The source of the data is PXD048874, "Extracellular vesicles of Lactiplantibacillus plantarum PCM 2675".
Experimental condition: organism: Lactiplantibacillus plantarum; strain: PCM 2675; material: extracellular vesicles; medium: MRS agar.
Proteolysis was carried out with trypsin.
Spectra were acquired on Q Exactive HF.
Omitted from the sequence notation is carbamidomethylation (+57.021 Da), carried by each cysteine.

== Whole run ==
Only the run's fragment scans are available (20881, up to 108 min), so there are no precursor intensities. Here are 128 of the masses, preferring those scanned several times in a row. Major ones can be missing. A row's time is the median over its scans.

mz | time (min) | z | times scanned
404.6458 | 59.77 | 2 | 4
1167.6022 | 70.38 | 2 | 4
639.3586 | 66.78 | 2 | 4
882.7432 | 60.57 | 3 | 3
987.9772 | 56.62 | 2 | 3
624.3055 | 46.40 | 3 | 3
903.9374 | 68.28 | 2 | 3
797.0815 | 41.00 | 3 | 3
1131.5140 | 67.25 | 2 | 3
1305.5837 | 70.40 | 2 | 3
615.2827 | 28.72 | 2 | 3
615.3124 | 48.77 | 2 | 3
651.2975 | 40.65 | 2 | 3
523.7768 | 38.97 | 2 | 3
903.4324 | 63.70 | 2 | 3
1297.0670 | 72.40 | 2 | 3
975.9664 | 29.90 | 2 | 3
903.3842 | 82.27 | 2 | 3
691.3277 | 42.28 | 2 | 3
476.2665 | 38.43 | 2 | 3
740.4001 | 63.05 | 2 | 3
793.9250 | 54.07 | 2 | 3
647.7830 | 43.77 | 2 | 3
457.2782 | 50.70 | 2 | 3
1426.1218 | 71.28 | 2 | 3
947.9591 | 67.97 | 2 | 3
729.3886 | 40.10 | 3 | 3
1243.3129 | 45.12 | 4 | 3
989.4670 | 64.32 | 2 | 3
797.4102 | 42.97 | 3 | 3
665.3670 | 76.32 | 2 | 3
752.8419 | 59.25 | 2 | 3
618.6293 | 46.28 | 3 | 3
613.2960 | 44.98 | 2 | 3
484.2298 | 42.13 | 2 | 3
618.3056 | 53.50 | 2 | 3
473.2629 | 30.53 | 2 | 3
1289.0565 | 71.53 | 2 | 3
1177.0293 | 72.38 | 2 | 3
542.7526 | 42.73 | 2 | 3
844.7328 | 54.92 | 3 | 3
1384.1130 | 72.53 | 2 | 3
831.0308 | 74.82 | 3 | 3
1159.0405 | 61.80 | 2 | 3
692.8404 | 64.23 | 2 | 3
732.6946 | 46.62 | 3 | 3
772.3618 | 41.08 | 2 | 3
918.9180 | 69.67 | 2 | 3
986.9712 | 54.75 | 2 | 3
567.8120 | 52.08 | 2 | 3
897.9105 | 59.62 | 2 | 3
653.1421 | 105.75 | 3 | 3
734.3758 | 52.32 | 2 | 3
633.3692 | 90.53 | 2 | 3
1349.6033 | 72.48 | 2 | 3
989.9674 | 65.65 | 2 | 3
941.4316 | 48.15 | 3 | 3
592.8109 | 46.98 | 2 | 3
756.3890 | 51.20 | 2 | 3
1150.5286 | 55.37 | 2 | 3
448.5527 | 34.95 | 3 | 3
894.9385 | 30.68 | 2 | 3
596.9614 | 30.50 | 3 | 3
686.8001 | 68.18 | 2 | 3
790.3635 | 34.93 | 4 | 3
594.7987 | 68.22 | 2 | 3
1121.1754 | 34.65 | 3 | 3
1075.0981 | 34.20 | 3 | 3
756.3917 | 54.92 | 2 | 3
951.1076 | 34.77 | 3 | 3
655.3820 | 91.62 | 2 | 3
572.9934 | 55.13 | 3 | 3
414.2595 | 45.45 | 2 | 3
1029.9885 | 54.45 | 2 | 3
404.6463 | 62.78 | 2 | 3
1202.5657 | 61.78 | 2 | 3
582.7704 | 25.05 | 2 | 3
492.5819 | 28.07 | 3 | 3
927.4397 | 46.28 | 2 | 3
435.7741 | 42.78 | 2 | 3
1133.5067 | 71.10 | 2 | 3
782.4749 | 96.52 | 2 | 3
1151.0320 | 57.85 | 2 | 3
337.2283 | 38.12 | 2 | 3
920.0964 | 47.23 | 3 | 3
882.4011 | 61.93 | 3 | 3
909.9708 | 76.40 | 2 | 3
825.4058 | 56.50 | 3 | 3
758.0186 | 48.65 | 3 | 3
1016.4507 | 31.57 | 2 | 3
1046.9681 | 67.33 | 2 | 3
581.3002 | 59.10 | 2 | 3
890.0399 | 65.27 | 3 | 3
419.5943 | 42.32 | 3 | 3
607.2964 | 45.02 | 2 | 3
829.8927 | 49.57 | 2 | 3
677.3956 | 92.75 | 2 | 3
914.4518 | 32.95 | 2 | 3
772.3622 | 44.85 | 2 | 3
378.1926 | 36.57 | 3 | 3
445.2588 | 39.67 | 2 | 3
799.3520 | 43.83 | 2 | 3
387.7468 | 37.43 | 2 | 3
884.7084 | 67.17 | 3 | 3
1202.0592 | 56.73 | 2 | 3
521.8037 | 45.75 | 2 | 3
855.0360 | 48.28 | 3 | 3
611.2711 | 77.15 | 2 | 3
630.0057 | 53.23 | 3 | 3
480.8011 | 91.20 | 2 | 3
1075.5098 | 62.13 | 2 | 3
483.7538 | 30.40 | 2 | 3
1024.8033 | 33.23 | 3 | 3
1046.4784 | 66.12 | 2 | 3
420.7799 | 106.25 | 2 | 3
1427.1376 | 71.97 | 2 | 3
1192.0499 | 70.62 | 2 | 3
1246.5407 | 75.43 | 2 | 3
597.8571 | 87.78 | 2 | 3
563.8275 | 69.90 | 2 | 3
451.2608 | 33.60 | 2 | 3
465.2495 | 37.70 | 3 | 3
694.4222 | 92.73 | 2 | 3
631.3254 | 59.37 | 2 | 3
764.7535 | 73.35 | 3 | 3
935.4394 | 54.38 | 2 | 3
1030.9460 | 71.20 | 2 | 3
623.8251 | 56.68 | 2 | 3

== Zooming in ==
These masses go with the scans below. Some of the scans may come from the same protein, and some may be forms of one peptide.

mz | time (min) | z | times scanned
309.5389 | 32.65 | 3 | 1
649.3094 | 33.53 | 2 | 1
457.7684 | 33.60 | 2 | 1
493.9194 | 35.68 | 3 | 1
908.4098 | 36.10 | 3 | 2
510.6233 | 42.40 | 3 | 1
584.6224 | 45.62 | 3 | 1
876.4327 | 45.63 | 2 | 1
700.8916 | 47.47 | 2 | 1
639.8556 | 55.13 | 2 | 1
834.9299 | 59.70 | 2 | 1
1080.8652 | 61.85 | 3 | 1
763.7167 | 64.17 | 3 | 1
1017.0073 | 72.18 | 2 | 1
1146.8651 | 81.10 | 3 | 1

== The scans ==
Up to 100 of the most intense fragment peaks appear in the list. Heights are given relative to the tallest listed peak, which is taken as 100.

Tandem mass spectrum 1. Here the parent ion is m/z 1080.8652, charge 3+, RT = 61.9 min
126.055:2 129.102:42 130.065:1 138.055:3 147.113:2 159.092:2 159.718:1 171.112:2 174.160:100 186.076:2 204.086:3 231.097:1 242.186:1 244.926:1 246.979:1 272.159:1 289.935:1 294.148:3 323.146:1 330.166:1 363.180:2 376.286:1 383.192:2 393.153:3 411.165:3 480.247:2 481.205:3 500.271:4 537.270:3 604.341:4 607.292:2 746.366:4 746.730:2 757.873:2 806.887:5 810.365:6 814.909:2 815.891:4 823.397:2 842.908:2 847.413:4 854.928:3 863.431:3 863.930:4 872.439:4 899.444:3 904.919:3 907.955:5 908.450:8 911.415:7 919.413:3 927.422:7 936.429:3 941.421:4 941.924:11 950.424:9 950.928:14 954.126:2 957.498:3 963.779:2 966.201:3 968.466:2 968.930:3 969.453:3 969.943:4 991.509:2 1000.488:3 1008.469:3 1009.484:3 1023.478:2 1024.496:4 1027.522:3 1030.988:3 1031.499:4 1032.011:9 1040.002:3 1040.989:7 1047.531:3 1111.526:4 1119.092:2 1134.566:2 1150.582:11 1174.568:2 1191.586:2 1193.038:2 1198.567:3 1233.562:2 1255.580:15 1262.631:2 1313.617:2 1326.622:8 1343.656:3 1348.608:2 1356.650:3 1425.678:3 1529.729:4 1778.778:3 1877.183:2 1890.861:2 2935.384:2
Candidate peptides:
1. AVTEVSDVRGSNAGWTLAVAGSSLTGTDGSVM(ox)K selected as M+1 [99%]
Peak annotations:
* 129.10 = y1-H2O
* 147.11 = y1
* 159.09 = imm(W)
* 171.11 = b2
* 272.16 = b3
* 294.15 = y2
* 330.17 = internal-VTE
* 383.19 = b4-H2O
* 480.25 = y4
* 500.27 = b5
* 537.27 = y5
* 746.37 = y8-CH4SO
* 806.89 = b16-H2O 2+
* 810.37 = y8
* 815.89 = b16 2+
* 847.41 = y18-NH3 2+
* 863.43 = b17-H2O 2+
* 863.93 = b17-NH3 2+
* 872.44 = b17 2+
* 899.44 = b18-NH3 2+
* 907.96 = b18 2+
* 908.45 = b18 2+ iso1
* 911.42 = y9
* 957.50 = b9
* 968.47 = y20-H2O 2+
* 1024.50 = y10
* 1047.53 = y11-CH4SO
* 1111.53 = y11
* 1134.57 = y12-CH4SO
* 1191.59 = y13-CH4SO
* 1198.57 = y12
* 1255.58 = y13
* 1326.62 = y14
* 1343.66 = b14
* 1425.68 = y15
* 1529.73 = b15

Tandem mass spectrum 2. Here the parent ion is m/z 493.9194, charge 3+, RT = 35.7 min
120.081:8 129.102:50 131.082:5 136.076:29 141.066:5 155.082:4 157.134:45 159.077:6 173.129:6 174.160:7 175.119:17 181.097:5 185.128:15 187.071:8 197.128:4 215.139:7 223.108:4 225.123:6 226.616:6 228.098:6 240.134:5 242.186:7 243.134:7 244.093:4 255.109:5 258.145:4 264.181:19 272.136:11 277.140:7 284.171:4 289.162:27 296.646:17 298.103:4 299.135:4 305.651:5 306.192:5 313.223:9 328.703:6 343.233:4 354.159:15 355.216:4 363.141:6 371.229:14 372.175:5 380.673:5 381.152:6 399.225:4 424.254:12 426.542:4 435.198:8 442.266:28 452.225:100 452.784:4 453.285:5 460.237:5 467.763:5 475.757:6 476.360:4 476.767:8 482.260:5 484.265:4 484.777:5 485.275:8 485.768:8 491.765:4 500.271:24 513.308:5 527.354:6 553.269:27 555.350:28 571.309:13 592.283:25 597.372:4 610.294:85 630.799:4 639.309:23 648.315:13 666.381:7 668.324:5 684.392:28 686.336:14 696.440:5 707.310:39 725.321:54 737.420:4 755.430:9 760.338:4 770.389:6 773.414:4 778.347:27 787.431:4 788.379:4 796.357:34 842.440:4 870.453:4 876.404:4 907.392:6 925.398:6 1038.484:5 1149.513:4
Candidate peptides:
1. ALKEIEADGTYNR [99%]
Peak annotations:
* 131.08 = internal-GT-CO
* 136.08 = imm(Y)
* 141.07 = internal-GT-H2O
* 157.13 = a2
* 159.08 = internal-GT
* 175.12 = y1
* 185.13 = b2
* 187.07 = internal-AD
* 215.14 = internal-EI-CO
* 225.12 = internal-EI-H2O
* 226.62 = y3 2+
* 240.13 = internal-KE-H2O
* 242.19 = internal-LK
* 243.13 = internal-EI
* 244.09 = internal-ADG
* 258.15 = internal-KE
* 272.14 = y2-NH3
* 277.14 = y4 2+
* 289.16 = y2
* 296.65 = y5-H2O 2+
* 305.65 = y5 2+
* 313.22 = b3
* 354.16 = y6-H2O 2+
* 371.23 = internal-LKE
* 372.18 = internal-EIE
* 424.25 = b4-H2O
* 435.20 = y3-NH3
* 442.27 = b4
* 452.23 = y3
* 500.27 = internal-KEIE
* 527.35 = a5
* 553.27 = y4
* 555.35 = b5
* 592.28 = y5-H2O
* 610.29 = y5
* 639.31 = y11-H2O 2+
* 648.32 = y11 2+
* 666.38 = b6-H2O
* 684.39 = b6
* 707.31 = y6-H2O
* 725.32 = y6
* 737.42 = b7-H2O
* 755.43 = b7
* 778.35 = y7-H2O
* 796.36 = y7
* 870.45 = b8
* 907.39 = y8-H2O
* 925.40 = y8
* 1038.48 = y9
* 1149.51 = y10-H2O

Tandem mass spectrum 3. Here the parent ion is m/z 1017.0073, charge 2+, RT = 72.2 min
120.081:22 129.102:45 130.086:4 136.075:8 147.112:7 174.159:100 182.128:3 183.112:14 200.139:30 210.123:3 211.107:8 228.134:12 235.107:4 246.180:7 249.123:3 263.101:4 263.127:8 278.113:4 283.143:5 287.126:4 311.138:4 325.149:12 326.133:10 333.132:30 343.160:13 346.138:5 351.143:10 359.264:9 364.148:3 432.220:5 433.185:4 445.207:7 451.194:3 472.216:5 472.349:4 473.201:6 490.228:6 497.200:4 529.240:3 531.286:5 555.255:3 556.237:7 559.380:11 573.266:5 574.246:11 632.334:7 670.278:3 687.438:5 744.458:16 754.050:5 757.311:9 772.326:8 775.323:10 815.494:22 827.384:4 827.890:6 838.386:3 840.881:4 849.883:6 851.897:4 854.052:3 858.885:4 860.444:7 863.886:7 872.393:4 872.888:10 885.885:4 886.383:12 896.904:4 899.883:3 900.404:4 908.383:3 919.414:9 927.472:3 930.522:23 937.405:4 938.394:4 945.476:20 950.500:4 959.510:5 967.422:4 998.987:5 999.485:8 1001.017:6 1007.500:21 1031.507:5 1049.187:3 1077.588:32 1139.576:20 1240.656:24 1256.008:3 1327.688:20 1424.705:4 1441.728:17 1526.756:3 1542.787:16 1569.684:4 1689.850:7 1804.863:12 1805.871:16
Candidate peptides:
1. QVDFTNSYFDAGQSLLVK selected as M+1 [99%]
Peak annotations:
* 120.08 = imm(F)
* 129.10 = y1-H2O
* 130.09 = y1-NH3
* 136.08 = imm(Y)
* 147.11 = y1
* 200.14 = a2
* 210.12 = b2-H2O
* 211.11 = b2-NH3
* 228.13 = b2
* 235.11 = internal-DF-CO
* 246.18 = y2
* 249.12 = internal-FT
* 263.10 = internal-DF
* 283.14 = internal-YF-CO
* 311.14 = internal-YF
* 325.15 = b3-H2O
* 326.13 = b3-NH3
* 343.16 = b3
* 346.14 = internal-DFT-H2O
* 359.26 = y3
* 364.15 = internal-DFT
* 472.22 = b4-H2O
* 472.35 = y4
* 473.20 = b4-NH3
* 490.23 = b4
* 497.20 = internal-YFDA
* 559.38 = y5
* 573.27 = b5-H2O
* 574.25 = b5-NH3
* 687.44 = y6
* 744.46 = y7
* 775.32 = b7-NH3
* 815.49 = y8
* 930.52 = y9
* 937.41 = b8-H2O
* 938.39 = b8-NH3
* 1007.50 = precursor-H2O 2+
* 1077.59 = y10
* 1240.66 = y11
* 1327.69 = y12
* 1424.71 = y13-NH3
* 1441.73 = y13
* 1542.79 = y14
* 1689.85 = y15
* 1804.86 = y16
* 1805.87 = y16 iso1

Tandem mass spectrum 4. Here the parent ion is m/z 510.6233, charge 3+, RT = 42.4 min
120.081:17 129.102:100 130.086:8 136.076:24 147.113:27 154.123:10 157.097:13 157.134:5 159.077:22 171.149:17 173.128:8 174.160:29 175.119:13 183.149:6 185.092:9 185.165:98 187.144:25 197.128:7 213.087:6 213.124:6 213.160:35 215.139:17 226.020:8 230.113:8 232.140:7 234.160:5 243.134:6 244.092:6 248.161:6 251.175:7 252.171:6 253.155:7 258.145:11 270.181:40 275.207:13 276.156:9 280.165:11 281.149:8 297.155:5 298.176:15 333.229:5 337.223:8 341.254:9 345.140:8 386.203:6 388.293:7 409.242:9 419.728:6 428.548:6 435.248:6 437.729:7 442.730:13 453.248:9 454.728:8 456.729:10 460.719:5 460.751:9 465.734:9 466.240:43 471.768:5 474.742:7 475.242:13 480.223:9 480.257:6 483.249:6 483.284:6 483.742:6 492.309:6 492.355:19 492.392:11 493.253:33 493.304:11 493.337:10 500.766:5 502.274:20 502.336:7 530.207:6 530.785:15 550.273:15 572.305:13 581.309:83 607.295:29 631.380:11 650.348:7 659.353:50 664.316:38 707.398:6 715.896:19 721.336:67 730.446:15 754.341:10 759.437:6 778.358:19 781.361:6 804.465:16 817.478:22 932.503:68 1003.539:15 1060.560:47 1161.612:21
Candidate peptides:
1. VLGVTGAN(deam)SVENIKK [99%]
Peak annotations:
* 129.10 = y1-H2O
* 130.09 = y1-NH3
* 147.11 = y1
* 185.17 = a2
* 213.16 = b2
* 230.11 = internal-TGA
* 244.09 = internal-GAN(deam)
* 252.17 = b3-H2O
* 258.15 = internal-GVT
* 270.18 = b3
* 275.21 = y2
* 345.14 = internal-TGAN(deam)
* 388.29 = y3
* 409.24 = y7 2+
* 502.27 = y9 2+
* 502.34 = y4
* 530.79 = y10 2+
* 572.31 = y11-H2O 2+
* 581.31 = y11 2+
* 631.38 = y5
* 650.35 = y13-H2O 2+
* 659.35 = y13 2+
* 715.90 = y14 2+
* 730.45 = y6
* 817.48 = y7
* 932.50 = y8
* 1003.54 = y9
* 1060.56 = y10
* 1161.61 = y11

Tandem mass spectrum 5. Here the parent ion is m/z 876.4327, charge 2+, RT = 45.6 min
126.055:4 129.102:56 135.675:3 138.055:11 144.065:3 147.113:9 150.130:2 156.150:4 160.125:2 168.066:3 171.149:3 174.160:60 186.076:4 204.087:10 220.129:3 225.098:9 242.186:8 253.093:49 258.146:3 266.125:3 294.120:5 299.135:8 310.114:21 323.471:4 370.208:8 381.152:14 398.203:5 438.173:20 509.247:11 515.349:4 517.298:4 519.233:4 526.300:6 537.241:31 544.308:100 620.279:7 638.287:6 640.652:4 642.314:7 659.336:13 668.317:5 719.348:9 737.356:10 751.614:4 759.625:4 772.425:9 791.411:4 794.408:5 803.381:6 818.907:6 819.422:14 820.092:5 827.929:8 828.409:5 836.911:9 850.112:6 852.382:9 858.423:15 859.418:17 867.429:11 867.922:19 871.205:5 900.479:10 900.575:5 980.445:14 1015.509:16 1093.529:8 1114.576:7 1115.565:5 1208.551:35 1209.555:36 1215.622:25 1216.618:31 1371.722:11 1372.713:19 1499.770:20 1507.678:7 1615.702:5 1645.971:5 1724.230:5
Candidate peptides:
1. DHGAGVTVDQIDPSNVK [99%]
Peak annotations:
* 129.10 = y1-H2O
* 147.11 = y1
* 225.10 = a2
* 253.09 = b2
* 258.15 = internal-GVT
* 266.13 = internal-HGA
* 299.14 = internal-PSN
* 310.11 = b3
* 381.15 = b4
* 398.20 = internal-PSNV
* 438.17 = b5
* 509.25 = a6
* 519.23 = b6-H2O
* 526.30 = y5-H2O
* 537.24 = b6
* 544.31 = y5
* 620.28 = b7-H2O
* 638.29 = b7
* 642.31 = y6-NH3
* 659.34 = y6
* 719.35 = b8-H2O
* 737.36 = b8
* 772.43 = y7
* 803.38 = b16 2+
* 852.38 = b9
* 867.43 = precursor-H2O 2+
* 867.92 = precursor-NH3 2+
* 900.48 = y8
* 980.45 = b10
* 1015.51 = y9
* 1093.53 = b11
* 1114.58 = y10
* 1208.55 = b12
* 1209.56 = b12 iso1
* 1215.62 = y11
* 1216.62 = y11 iso1
* 1371.72 = y13
* 1499.77 = y15

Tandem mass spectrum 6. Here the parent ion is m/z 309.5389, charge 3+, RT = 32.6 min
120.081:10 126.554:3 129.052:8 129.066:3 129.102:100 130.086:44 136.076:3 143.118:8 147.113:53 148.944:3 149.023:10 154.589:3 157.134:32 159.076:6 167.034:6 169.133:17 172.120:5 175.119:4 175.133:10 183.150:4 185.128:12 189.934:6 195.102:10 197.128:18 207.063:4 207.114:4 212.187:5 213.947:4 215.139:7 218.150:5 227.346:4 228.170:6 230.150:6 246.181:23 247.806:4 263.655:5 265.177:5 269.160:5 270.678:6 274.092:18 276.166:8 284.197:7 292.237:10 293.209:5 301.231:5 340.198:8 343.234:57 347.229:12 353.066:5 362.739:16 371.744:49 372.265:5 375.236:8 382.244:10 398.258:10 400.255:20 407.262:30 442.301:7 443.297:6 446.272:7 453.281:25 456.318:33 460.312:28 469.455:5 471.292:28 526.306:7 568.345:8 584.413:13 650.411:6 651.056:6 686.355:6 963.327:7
Candidate peptides:
1. LAGTKLPVK [99%]
Peak annotations:
* 129.07 = internal-AG
* 129.10 = y1-H2O
* 130.09 = y1-NH3
* 147.11 = y1
* 157.13 = a2
* 159.08 = internal-GT
* 169.13 = internal-PV-CO
* 172.12 = y3 2+
* 185.13 = b2
* 197.13 = internal-PV
* 228.17 = y2-H2O
* 230.15 = internal-TK
* 246.18 = y2
* 284.20 = y5-NH3 2+
* 343.23 = y3
* 362.74 = y7-H2O 2+
* 371.74 = y7 2+
* 398.26 = y8-H2O 2+
* 400.26 = internal-GTKL
* 407.26 = y8 2+
* 443.30 = a5
* 453.28 = b5-H2O
* 456.32 = y4
* 471.29 = b5
* 584.41 = y5

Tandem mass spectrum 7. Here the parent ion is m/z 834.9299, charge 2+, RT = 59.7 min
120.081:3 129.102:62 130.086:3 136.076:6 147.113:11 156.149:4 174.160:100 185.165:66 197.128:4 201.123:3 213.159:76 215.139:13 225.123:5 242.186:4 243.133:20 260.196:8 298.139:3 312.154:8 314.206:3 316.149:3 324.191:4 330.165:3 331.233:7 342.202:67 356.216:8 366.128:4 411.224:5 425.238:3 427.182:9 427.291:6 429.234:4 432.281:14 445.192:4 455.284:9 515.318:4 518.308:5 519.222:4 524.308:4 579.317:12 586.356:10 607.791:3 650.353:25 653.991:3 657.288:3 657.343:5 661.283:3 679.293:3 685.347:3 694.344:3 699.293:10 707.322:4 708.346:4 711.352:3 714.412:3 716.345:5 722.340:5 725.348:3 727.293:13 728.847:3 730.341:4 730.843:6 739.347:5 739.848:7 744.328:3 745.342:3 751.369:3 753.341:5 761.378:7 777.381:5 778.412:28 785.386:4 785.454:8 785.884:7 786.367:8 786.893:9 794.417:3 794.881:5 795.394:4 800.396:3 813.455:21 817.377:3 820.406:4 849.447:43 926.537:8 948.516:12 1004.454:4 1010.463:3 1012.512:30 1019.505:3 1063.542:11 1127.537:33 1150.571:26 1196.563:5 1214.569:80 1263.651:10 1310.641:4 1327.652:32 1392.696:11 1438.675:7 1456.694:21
Candidate peptides:
1. VLELSDYAQAM(ox)TALK [99%]
Peak annotations:
* 129.10 = y1-H2O
* 130.09 = y1-NH3
* 136.08 = imm(Y)
* 147.11 = y1
* 185.17 = a2
* 201.12 = internal-LS
* 213.16 = b2
* 215.14 = internal-LE-CO
* 225.12 = internal-LE-H2O
* 242.19 = y2-H2O
* 243.13 = internal-LE
* 260.20 = y2
* 298.14 = internal-LSD-H2O
* 312.15 = internal-ELS-H2O
* 314.21 = a3
* 316.15 = internal-LSD
* 324.19 = b3-H2O
* 330.17 = internal-ELS
* 331.23 = y3
* 342.20 = b3
* 356.22 = internal-LEL
* 366.13 = internal-SDY
* 427.29 = a4
* 432.28 = y4
* 445.19 = internal-ELSD
* 455.28 = b4
* 515.32 = y5-CH4SO
* 524.31 = b5-H2O
* 579.32 = y5
* 586.36 = y6-CH4SO
* 607.79 = y11 2+
* 650.35 = y6
* 657.34 = b6
* 714.41 = y7-CH4SO
* 728.85 = y13 2+
* 761.38 = y7-NH3
* 778.41 = y7
* 785.39 = y14 2+
* 785.45 = y8-CH4SO
* 785.88 = y14 2+ iso1
* 820.41 = b7
* 849.45 = y8
* 948.52 = y9-CH4SO
* 1012.51 = y9
* 1019.51 = b9
* 1063.54 = y10-CH4SO
* 1127.54 = y10
* 1150.57 = y11-CH4SO
* 1196.56 = y11-H2O
* 1214.57 = y11
* 1263.65 = y12-CH4SO
* 1327.65 = y12
* 1392.70 = y13-CH4SO
* 1438.68 = y13-H2O
* 1456.69 = y13

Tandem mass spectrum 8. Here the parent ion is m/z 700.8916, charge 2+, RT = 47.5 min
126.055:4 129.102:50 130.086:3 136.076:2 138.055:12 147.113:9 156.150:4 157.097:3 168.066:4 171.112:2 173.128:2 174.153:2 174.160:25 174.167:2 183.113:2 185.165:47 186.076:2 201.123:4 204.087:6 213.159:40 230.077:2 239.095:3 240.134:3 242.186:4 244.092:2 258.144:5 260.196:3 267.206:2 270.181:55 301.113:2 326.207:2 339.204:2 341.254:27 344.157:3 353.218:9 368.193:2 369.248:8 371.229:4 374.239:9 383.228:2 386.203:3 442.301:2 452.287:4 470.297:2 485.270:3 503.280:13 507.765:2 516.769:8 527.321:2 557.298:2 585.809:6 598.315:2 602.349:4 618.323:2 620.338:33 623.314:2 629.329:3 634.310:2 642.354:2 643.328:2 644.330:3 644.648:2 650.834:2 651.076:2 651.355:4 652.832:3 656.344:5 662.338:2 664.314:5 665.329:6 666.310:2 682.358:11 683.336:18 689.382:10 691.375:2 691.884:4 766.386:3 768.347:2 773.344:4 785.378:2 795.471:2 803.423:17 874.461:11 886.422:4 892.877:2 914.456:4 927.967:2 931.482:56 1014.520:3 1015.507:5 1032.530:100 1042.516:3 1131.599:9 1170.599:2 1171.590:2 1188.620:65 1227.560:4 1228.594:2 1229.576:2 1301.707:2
Against scan 4, the neutral mass is about 129.08 Da lighter. The peaks in common include scan 4's b2, b3 and y1. Moved by the same mass, divided by the ion's charge: that scan's y8 to 803.42 (y7 here), y9 to 874.46 (y8 here), y10 to 931.48 (y9 here), y11 to 1032.53 (y10 here), y11 2+ to 516.77 (y10 2+ here).
Candidate peptides:
1. VLGVTGANSVENIK [99%]
Peak annotations:
* 129.10 = y1-H2O
* 130.09 = y1-NH3
* 147.11 = y1
* 157.10 = internal-GV
* 171.11 = internal-LG
* 173.13 = internal-VT-CO
* 183.11 = internal-VT-H2O
* 185.17 = a2
* 201.12 = internal-VT
* 213.16 = b2
* 240.13 = internal-GVT-H2O
* 242.19 = a3
* 244.09 = internal-EN
* 258.14 = internal-GVT
* 260.20 = y2
* 270.18 = b3
* 341.25 = a4
* 344.16 = internal-TGAN
* 369.25 = b4
* 371.23 = internal-LGVT
* 374.24 = y3
* 442.30 = a5
* 452.29 = b5-H2O
* 470.30 = b5
* 485.27 = y4-H2O
* 503.28 = y4
* 507.77 = y10-H2O 2+
* 516.77 = y10 2+
* 527.32 = b6
* 557.30 = y11-H2O 2+
* 585.81 = y12-H2O 2+
* 602.35 = y5
* 642.35 = y13-H2O 2+
* 651.36 = y13 2+
* 689.38 = y6
* 691.88 = precursor-H2O 2+
* 803.42 = y7
* 874.46 = y8
* 914.46 = y9-NH3
* 931.48 = y9
* 1014.52 = y10-H2O
* 1015.51 = y10-NH3
* 1032.53 = y10
* 1131.60 = y11
* 1170.60 = y12-H2O
* 1171.59 = y12-NH3
* 1188.62 = y12
* 1301.71 = y13

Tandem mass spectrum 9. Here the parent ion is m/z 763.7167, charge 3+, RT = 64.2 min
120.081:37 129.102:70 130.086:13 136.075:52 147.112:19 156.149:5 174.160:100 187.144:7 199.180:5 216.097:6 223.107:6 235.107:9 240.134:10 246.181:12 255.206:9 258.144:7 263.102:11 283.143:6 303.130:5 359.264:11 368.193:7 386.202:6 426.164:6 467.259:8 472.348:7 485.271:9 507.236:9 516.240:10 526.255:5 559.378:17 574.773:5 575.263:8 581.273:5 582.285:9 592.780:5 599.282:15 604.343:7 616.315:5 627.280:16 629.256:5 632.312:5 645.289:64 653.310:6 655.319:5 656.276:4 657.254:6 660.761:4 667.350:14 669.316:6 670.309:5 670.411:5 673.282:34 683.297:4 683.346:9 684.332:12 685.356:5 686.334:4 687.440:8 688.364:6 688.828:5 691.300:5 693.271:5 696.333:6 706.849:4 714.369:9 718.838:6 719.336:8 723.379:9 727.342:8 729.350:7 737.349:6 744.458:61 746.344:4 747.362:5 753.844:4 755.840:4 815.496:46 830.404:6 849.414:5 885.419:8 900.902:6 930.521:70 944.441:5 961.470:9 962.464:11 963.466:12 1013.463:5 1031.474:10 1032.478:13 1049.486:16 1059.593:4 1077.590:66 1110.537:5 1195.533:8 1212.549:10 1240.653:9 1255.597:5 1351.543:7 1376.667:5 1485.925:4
Candidate peptides:
1. EKQVDFTNSYFDAGQSLLVK [99%]
Peak annotations:
* 120.08 = imm(F)
* 129.10 = y1-H2O
* 130.09 = y1-NH3
* 136.08 = imm(Y)
* 147.11 = y1
* 216.10 = internal-TN
* 235.11 = internal-DF-CO
* 240.13 = b2-H2O
* 246.18 = y2
* 258.14 = b2
* 263.10 = internal-DF
* 303.13 = internal-TNS
* 359.26 = y3
* 368.19 = b3-H2O
* 386.20 = b3
* 426.16 = internal-YFD
* 467.26 = b4-H2O
* 472.35 = y4
* 485.27 = b4
* 516.24 = b9-H2O 2+
* 559.38 = y5
* 582.29 = b5-H2O
* 670.41 = y6-NH3
* 687.44 = y6
* 729.35 = b6-H2O
* 744.46 = y7
* 747.36 = b6
* 815.50 = y8
* 830.40 = b7-H2O
* 930.52 = y9
* 944.44 = b8-H2O
* 1031.47 = b9-H2O
* 1032.48 = b9-H2O iso1
* 1049.49 = b9
* 1077.59 = y10
* 1195.53 = b10-NH3
* 1212.55 = b10
* 1240.65 = y11

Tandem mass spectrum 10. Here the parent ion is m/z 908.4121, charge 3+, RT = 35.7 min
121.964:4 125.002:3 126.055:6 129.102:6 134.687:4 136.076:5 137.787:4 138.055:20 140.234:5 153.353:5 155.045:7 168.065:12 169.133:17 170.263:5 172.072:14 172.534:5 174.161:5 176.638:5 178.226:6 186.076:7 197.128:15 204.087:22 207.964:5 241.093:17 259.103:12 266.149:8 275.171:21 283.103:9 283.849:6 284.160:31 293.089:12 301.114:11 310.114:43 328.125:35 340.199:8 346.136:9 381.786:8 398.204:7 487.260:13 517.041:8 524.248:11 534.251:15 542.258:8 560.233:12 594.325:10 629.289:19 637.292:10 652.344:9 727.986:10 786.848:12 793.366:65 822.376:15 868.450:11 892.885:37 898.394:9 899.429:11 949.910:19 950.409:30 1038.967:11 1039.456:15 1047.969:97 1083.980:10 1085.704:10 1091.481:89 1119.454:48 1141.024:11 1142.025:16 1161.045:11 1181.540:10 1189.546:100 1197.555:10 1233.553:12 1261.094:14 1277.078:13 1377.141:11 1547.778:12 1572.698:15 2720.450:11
Candidate peptides:
1. GNSSPVSPVNPDNPNKPDNSGDSGN(deam)GAK [85%]
2. another sequence or form [15%]
Peak annotations:
* 129.10 = y1-H2O
* 155.05 = b2-NH3
* 169.13 = internal-PV-CO
* 172.07 = b2
* 197.13 = internal-PV
* 241.09 = b3-H2O
* 259.10 = b3
* 266.15 = internal-SPV-H2O
* 275.17 = y3
* 284.16 = internal-SPV
* 301.11 = internal-GN(deam)GA
* 328.13 = b4-H2O
* 340.20 = internal-PNK
* 346.14 = b4
* 398.20 = internal-SPVN
* 524.25 = b6-H2O
* 534.25 = y6
* 542.26 = b6
* 560.23 = y12 2+
* 594.33 = internal-PVSPVN
* 629.29 = b7
* 637.29 = internal-PVNPDN
* 786.85 = y16 2+
* 822.38 = y25 3+
* 892.89 = y18 2+
* 949.91 = y19 2+
* 950.41 = y19 2+ iso1
* 1038.97 = y21-H2O 2+
* 1039.46 = y21-NH3 2+
* 1047.97 = y21 2+
* 1091.48 = y22 2+
* 1119.45 = y12
* 1141.02 = y23 2+
* 1189.55 = y24 2+
* 1572.70 = y16

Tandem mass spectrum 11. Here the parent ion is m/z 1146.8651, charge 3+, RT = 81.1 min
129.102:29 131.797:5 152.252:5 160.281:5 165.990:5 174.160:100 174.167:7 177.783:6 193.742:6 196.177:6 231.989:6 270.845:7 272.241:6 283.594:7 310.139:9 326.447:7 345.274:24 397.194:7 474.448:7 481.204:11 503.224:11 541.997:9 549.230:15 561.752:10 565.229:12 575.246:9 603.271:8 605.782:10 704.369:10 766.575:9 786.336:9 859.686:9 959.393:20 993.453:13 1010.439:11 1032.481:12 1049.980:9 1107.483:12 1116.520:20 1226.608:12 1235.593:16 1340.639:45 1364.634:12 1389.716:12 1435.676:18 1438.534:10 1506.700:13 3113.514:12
Candidate peptides:
1. LDFGSHEIDVLNPETYTAAETDSDLSGLWNK selected as M+1 [70%]
2. LDFGSHEIDVLN(deam)PETYTAAETDSDLSGLWNK [20%]
Peak annotations (first sequence):
* 129.10 = y1-H2O
* 704.37 = y6
* 786.34 = b7
* 993.45 = b18-NH3 2+
* 1116.52 = y10-H2O
* 1226.61 = b11
* 1235.59 = y11
* 1340.64 = b12
* 1364.63 = y12
* 1435.68 = y13
* 1506.70 = y14

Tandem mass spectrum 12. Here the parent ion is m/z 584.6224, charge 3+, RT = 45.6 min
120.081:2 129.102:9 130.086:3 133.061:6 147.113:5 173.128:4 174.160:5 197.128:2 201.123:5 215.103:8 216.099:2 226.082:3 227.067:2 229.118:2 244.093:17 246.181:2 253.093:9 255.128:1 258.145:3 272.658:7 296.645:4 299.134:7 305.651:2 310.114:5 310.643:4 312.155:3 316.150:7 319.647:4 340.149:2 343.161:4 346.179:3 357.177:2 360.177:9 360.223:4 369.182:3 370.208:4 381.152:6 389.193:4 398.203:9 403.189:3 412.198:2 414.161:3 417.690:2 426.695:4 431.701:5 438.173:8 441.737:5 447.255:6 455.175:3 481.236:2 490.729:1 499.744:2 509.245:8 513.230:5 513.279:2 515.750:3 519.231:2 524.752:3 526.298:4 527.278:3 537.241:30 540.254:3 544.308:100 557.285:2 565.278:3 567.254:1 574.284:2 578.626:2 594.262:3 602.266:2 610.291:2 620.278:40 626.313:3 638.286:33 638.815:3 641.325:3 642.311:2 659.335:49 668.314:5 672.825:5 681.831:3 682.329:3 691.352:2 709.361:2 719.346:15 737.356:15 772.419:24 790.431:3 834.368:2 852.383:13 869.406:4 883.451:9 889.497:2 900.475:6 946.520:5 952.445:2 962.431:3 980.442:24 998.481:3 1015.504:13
Same neutral mass as scan 5, at another charge and at about the same time. Recurring here: scan 5's b9, b10, y1, y5, y6, y7, y8 and y9.
Candidate peptides:
1. DHGAGVTVDQIDPSNVK [99%]
Peak annotations:
* 129.10 = y1-H2O
* 130.09 = y1-NH3
* 147.11 = y1
* 173.13 = internal-VT-CO
* 201.12 = internal-VT
* 215.10 = internal-VD
* 216.10 = internal-DQ-CO
* 229.12 = internal-ID
* 244.09 = internal-DQ
* 246.18 = y2
* 253.09 = b2
* 258.15 = internal-GVT
* 272.66 = y5 2+
* 299.13 = internal-PSN
* 310.11 = b3
* 310.64 = b7-H2O 2+
* 316.15 = internal-TVD
* 319.65 = b7 2+
* 343.16 = internal-VDQ
* 357.18 = internal-DQI
* 360.18 = b8-H2O 2+
* 360.22 = y3
* 369.18 = b8 2+
* 381.15 = b4
* 398.20 = internal-PSNV
* 414.16 = internal-DPSN
* 417.69 = b9-H2O 2+
* 426.70 = b9 2+
* 438.17 = b5
* 441.74 = y8-H2O 2+
* 447.26 = y4
* 490.73 = b10 2+
* 499.74 = y9-NH3 2+
* 509.25 = a6
* 519.23 = b6-H2O
* 526.30 = y5-H2O
* 527.28 = y5-NH3
* 537.24 = b6
* 544.31 = y5
* 610.29 = a7
* 620.28 = b7-H2O
* 638.29 = b7
* 641.33 = y6-H2O
* 642.31 = y6-NH3
* 659.34 = y6
* 709.36 = a8
* 719.35 = b8-H2O
* 737.36 = b8
* 772.42 = y7
* 834.37 = b9-H2O
* 852.38 = b9
* 883.45 = y8-NH3
* 900.48 = y8
* 952.45 = a10
* 962.43 = b10-H2O
* 980.44 = b10
* 998.48 = y9-NH3
* 1015.50 = y9

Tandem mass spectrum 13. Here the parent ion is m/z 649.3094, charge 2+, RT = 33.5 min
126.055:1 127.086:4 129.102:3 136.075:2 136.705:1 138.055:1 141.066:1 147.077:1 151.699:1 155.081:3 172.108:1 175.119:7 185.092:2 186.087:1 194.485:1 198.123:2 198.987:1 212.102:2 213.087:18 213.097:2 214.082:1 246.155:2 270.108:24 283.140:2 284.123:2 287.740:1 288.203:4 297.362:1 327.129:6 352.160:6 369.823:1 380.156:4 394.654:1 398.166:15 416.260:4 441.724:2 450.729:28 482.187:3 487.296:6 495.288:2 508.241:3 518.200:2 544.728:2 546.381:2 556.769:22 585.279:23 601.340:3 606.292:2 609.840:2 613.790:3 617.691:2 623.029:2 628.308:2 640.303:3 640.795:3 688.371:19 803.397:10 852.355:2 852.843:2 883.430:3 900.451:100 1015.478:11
Candidate peptides:
1. AGGPDPDSNAQLR [99%]
Peak annotations:
* 127.09 = internal-GP-CO
* 155.08 = internal-GP
* 175.12 = y1
* 185.09 = internal-PD-CO
* 186.09 = b3
* 212.10 = internal-GGP
* 213.09 = internal-PD
* 270.11 = internal-GPD
* 283.14 = b4
* 288.20 = y2
* 327.13 = internal-GGPD
* 380.16 = b5-H2O
* 398.17 = b5
* 416.26 = y3
* 441.72 = y8-H2O 2+
* 450.73 = y8 2+
* 487.30 = y4
* 508.24 = y9 2+
* 556.77 = y10 2+
* 585.28 = y11 2+
* 601.34 = y5
* 613.79 = y12 2+
* 640.30 = precursor-H2O 2+
* 640.80 = precursor-NH3 2+
* 688.37 = y6
* 803.40 = y7
* 883.43 = y8-NH3
* 900.45 = y8
* 1015.48 = y9

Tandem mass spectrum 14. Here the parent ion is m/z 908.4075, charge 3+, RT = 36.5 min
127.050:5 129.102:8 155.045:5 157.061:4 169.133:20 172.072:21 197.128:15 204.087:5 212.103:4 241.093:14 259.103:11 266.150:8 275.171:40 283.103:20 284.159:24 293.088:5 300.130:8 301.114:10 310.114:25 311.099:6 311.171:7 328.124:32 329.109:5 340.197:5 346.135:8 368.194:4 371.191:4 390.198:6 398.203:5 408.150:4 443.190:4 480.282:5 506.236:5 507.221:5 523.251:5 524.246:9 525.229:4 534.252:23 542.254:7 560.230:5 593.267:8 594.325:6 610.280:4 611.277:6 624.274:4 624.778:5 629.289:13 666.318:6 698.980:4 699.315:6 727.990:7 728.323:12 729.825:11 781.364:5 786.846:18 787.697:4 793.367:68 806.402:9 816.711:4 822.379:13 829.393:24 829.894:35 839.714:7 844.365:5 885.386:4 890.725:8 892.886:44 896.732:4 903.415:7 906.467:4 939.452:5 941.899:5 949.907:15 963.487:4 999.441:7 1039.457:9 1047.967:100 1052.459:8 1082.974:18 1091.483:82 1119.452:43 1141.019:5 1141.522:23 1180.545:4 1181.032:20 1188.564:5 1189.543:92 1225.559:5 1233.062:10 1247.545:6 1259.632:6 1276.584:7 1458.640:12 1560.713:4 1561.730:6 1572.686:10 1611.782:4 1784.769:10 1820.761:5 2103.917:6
Same precursor as scan 10. The peaks in common include scan 10's y16 2+, y18 2+, y19 2+, y21 2+, y22 2+, y23 2+, y24 2+ and y25 3+.
Candidate peptides:
1. GNSSPVSPVNPDNPNKPDNSGDSGN(deam)GAK [99%]
Peak annotations:
* 129.10 = y1-H2O
* 155.05 = b2-NH3
* 169.13 = internal-PV-CO
* 172.07 = b2
* 197.13 = internal-PV
* 212.10 = internal-NP
* 241.09 = b3-H2O
* 259.10 = b3
* 266.15 = internal-SPV-H2O
* 275.17 = y3
* 284.16 = internal-SPV
* 301.11 = internal-GN(deam)GA
* 311.17 = internal-PVN
* 328.12 = b4-H2O
* 329.11 = b4-NH3
* 340.20 = internal-PNK
* 346.14 = b4
* 371.19 = internal-SSPV
* 390.20 = y4
* 398.20 = internal-SPVN
* 443.19 = b5
* 480.28 = internal-PVSPV
* 523.25 = internal-PVNPD
* 524.25 = b6-H2O
* 525.23 = b6-NH3
* 534.25 = y6
* 542.25 = b6
* 560.23 = y12 2+
* 594.33 = internal-PVSPVN
* 611.28 = b7-H2O
* 624.27 = y13 2+
* 624.78 = y13 2+ iso1
* 629.29 = b7
* 666.32 = internal-PDNPNK
* 729.83 = y15 2+
* 786.85 = y16 2+
* 822.38 = y25 3+
* 844.37 = y17 2+
* 892.89 = y18 2+
* 939.45 = b10
* 949.91 = y19 2+
* 999.44 = y20 2+
* 1039.46 = y21-NH3 2+
* 1047.97 = y21 2+
* 1082.97 = y22-NH3 2+
* 1091.48 = y22 2+
* 1119.45 = y12
* 1141.02 = y23 2+
* 1180.55 = y24-H2O 2+
* 1181.03 = y24-NH3 2+
* 1189.54 = y24 2+
* 1233.06 = y25 2+
* 1247.55 = y13
* 1276.58 = y26 2+
* 1458.64 = y15
* 1572.69 = y16
* 1784.77 = y18

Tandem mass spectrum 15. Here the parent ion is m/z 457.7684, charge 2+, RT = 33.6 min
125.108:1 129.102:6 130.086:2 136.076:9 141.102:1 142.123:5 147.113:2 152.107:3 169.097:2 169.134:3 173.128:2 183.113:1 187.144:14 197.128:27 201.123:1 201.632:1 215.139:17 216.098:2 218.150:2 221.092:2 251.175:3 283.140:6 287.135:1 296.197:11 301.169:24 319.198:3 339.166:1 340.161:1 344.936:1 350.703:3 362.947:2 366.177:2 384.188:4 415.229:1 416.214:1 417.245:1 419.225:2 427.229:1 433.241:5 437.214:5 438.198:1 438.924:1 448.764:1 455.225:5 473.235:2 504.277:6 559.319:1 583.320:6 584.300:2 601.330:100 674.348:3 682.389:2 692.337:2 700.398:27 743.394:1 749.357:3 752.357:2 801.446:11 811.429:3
Candidate peptides:
1. LTVPANTAK [99%]
Peak annotations:
* 129.10 = y1-H2O
* 130.09 = y1-NH3
* 141.10 = internal-PA-CO
* 147.11 = y1
* 169.10 = internal-PA
* 187.14 = a2
* 197.13 = b2-H2O
* 201.12 = y2-NH3
* 215.14 = b2
* 216.10 = internal-NT
* 218.15 = y2
* 283.14 = internal-PAN
* 287.14 = internal-ANT
* 296.20 = b3-H2O
* 301.17 = y6 2+
* 319.20 = y3
* 350.70 = y7 2+
* 384.19 = internal-PANT
* 415.23 = y4-H2O
* 416.21 = y4-NH3
* 433.24 = y4
* 448.76 = precursor-H2O 2+
* 455.23 = internal-PANTA
* 504.28 = y5
* 583.32 = y6-H2O
* 584.30 = y6-NH3
* 601.33 = y6
* 682.39 = y7-H2O
* 700.40 = y7
* 801.45 = y8

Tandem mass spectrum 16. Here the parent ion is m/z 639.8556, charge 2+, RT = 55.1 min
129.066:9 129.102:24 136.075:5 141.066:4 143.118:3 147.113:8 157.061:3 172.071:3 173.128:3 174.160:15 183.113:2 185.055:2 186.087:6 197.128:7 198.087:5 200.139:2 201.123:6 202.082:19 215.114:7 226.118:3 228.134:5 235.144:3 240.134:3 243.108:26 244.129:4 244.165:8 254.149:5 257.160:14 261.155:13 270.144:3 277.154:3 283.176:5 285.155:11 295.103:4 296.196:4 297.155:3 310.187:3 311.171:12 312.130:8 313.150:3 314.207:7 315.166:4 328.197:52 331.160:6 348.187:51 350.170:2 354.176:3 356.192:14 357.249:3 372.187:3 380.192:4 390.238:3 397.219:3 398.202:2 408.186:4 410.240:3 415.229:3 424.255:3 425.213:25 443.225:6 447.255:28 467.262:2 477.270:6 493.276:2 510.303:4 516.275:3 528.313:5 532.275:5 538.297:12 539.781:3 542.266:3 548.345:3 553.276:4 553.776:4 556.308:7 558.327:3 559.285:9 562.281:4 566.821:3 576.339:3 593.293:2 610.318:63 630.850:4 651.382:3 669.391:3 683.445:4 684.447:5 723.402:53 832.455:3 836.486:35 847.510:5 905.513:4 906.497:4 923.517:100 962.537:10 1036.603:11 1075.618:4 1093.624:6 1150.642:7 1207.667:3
Candidate peptides:
1. AGGGLSLIYVSNK [99%]
Peak annotations:
* 129.07 = b2
* 129.10 = y1-H2O
* 136.08 = imm(Y)
* 147.11 = y1
* 172.07 = internal-GGG
* 173.13 = internal-LS-CO
* 183.11 = internal-LS-H2O
* 186.09 = b3
* 201.12 = internal-LS
* 202.08 = internal-SN
* 215.11 = a4
* 228.13 = internal-GGL
* 243.11 = b4
* 244.13 = y2-NH3
* 261.16 = y2
* 277.15 = internal-IY
* 285.16 = internal-GGGL
* 296.20 = internal-LSL-H2O
* 314.21 = internal-LSL
* 315.17 = internal-GGLS
* 328.20 = a5
* 331.16 = y3-NH3
* 348.19 = y3
* 350.17 = internal-YVS
* 356.19 = b5
* 390.24 = internal-LIY
* 415.23 = a6
* 425.21 = b6-H2O
* 443.23 = b6
* 447.26 = y4
* 477.27 = internal-SLIY
* 528.31 = a7
* 538.30 = b7-H2O
* 556.31 = b7
* 566.82 = y11-H2O 2+
* 593.29 = y5-NH3
* 610.32 = y5
* 630.85 = precursor-H2O 2+
* 651.38 = b8-H2O
* 669.39 = b8
* 723.40 = y6
* 832.46 = b9
* 836.49 = y7
* 905.51 = y8-H2O
* 906.50 = y8-NH3
* 923.52 = y8
* 1036.60 = y9
* 1075.62 = y10-H2O
* 1093.62 = y10
* 1150.64 = y11
* 1207.67 = y12

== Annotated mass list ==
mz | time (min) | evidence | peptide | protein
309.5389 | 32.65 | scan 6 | LAGTKLPVK | rplP
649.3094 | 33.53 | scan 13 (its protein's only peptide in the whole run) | AGGPDPDSNAQLR | lp_2253 (rests on one peptide)
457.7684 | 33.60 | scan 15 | LTVPANTAK | Extracellular protein (A0A0G9GM76)
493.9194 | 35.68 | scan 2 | ALKEIEADGTYNR | ABC transporter glutamine-binding protein GlnH (A0A0M0CDK3)
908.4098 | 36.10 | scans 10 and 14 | GNSSPVSPVNPDNPNKPDNSGDSGN(deam)GAK | Extracellular protein (A0A0G9GM76)
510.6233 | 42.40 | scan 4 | VLGVTGAN(deam)SVENIKK | ABC transporter glutamine-binding protein GlnH (A0A0M0CDK3)
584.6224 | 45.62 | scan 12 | DHGAGVTVDQIDPSNVK | Extracellular protein (A0A0G9GM76)
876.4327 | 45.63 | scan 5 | DHGAGVTVDQIDPSNVK | Extracellular protein (A0A0G9GM76)
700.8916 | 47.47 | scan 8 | VLGVTGANSVENIK | ABC transporter glutamine-binding protein GlnH (A0A0M0CDK3)
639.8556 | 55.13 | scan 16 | AGGGLSLIYVSNK | Extracellular protein (A0A0G9GM76)
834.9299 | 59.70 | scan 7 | VLELSDYAQAM(ox)TALK | ABC transporter glutamine-binding protein GlnH (A0A0M0CDK3)
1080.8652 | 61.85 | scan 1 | AVTEVSDVRGSNAGWTLAVAGSSLTGTDGSVM(ox)K selected as M+1 | Extracellular protein (A0A0G9GM76)
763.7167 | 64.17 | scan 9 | EKQVDFTNSYFDAGQSLLVK | ABC transporter glutamine-binding protein GlnH (A0A0M0CDK3)
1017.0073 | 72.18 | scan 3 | QVDFTNSYFDAGQSLLVK selected as M+1 | ABC transporter glutamine-binding protein GlnH (A0A0M0CDK3)
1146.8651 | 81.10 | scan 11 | LDFGSHEIDVLNPETYTAAETDSDLSGLWNK selected as M+1 (uncertain) | Extracellular protein (A0A0G9GM76)

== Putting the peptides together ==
- Scans 1, 5, 10, 11, 12, 14, 15 and 16: 6 peptides of Extracellular protein (JH395_14870, A0A0G9GM76, Lactiplantibacillus plantarum). These scans cover residues 54-125, 127-159 and 202-227 of its 245 residues.
- Scans 2, 3, 4, 7, 8 and 9: 6 peptides of ABC transporter glutamine-binding protein GlnH (JH395_11530, A0A0M0CDK3, Lactiplantibacillus plantarum). These scans cover residues 121-140, 158-172, 179-193 and 247-259 of its 278 residues.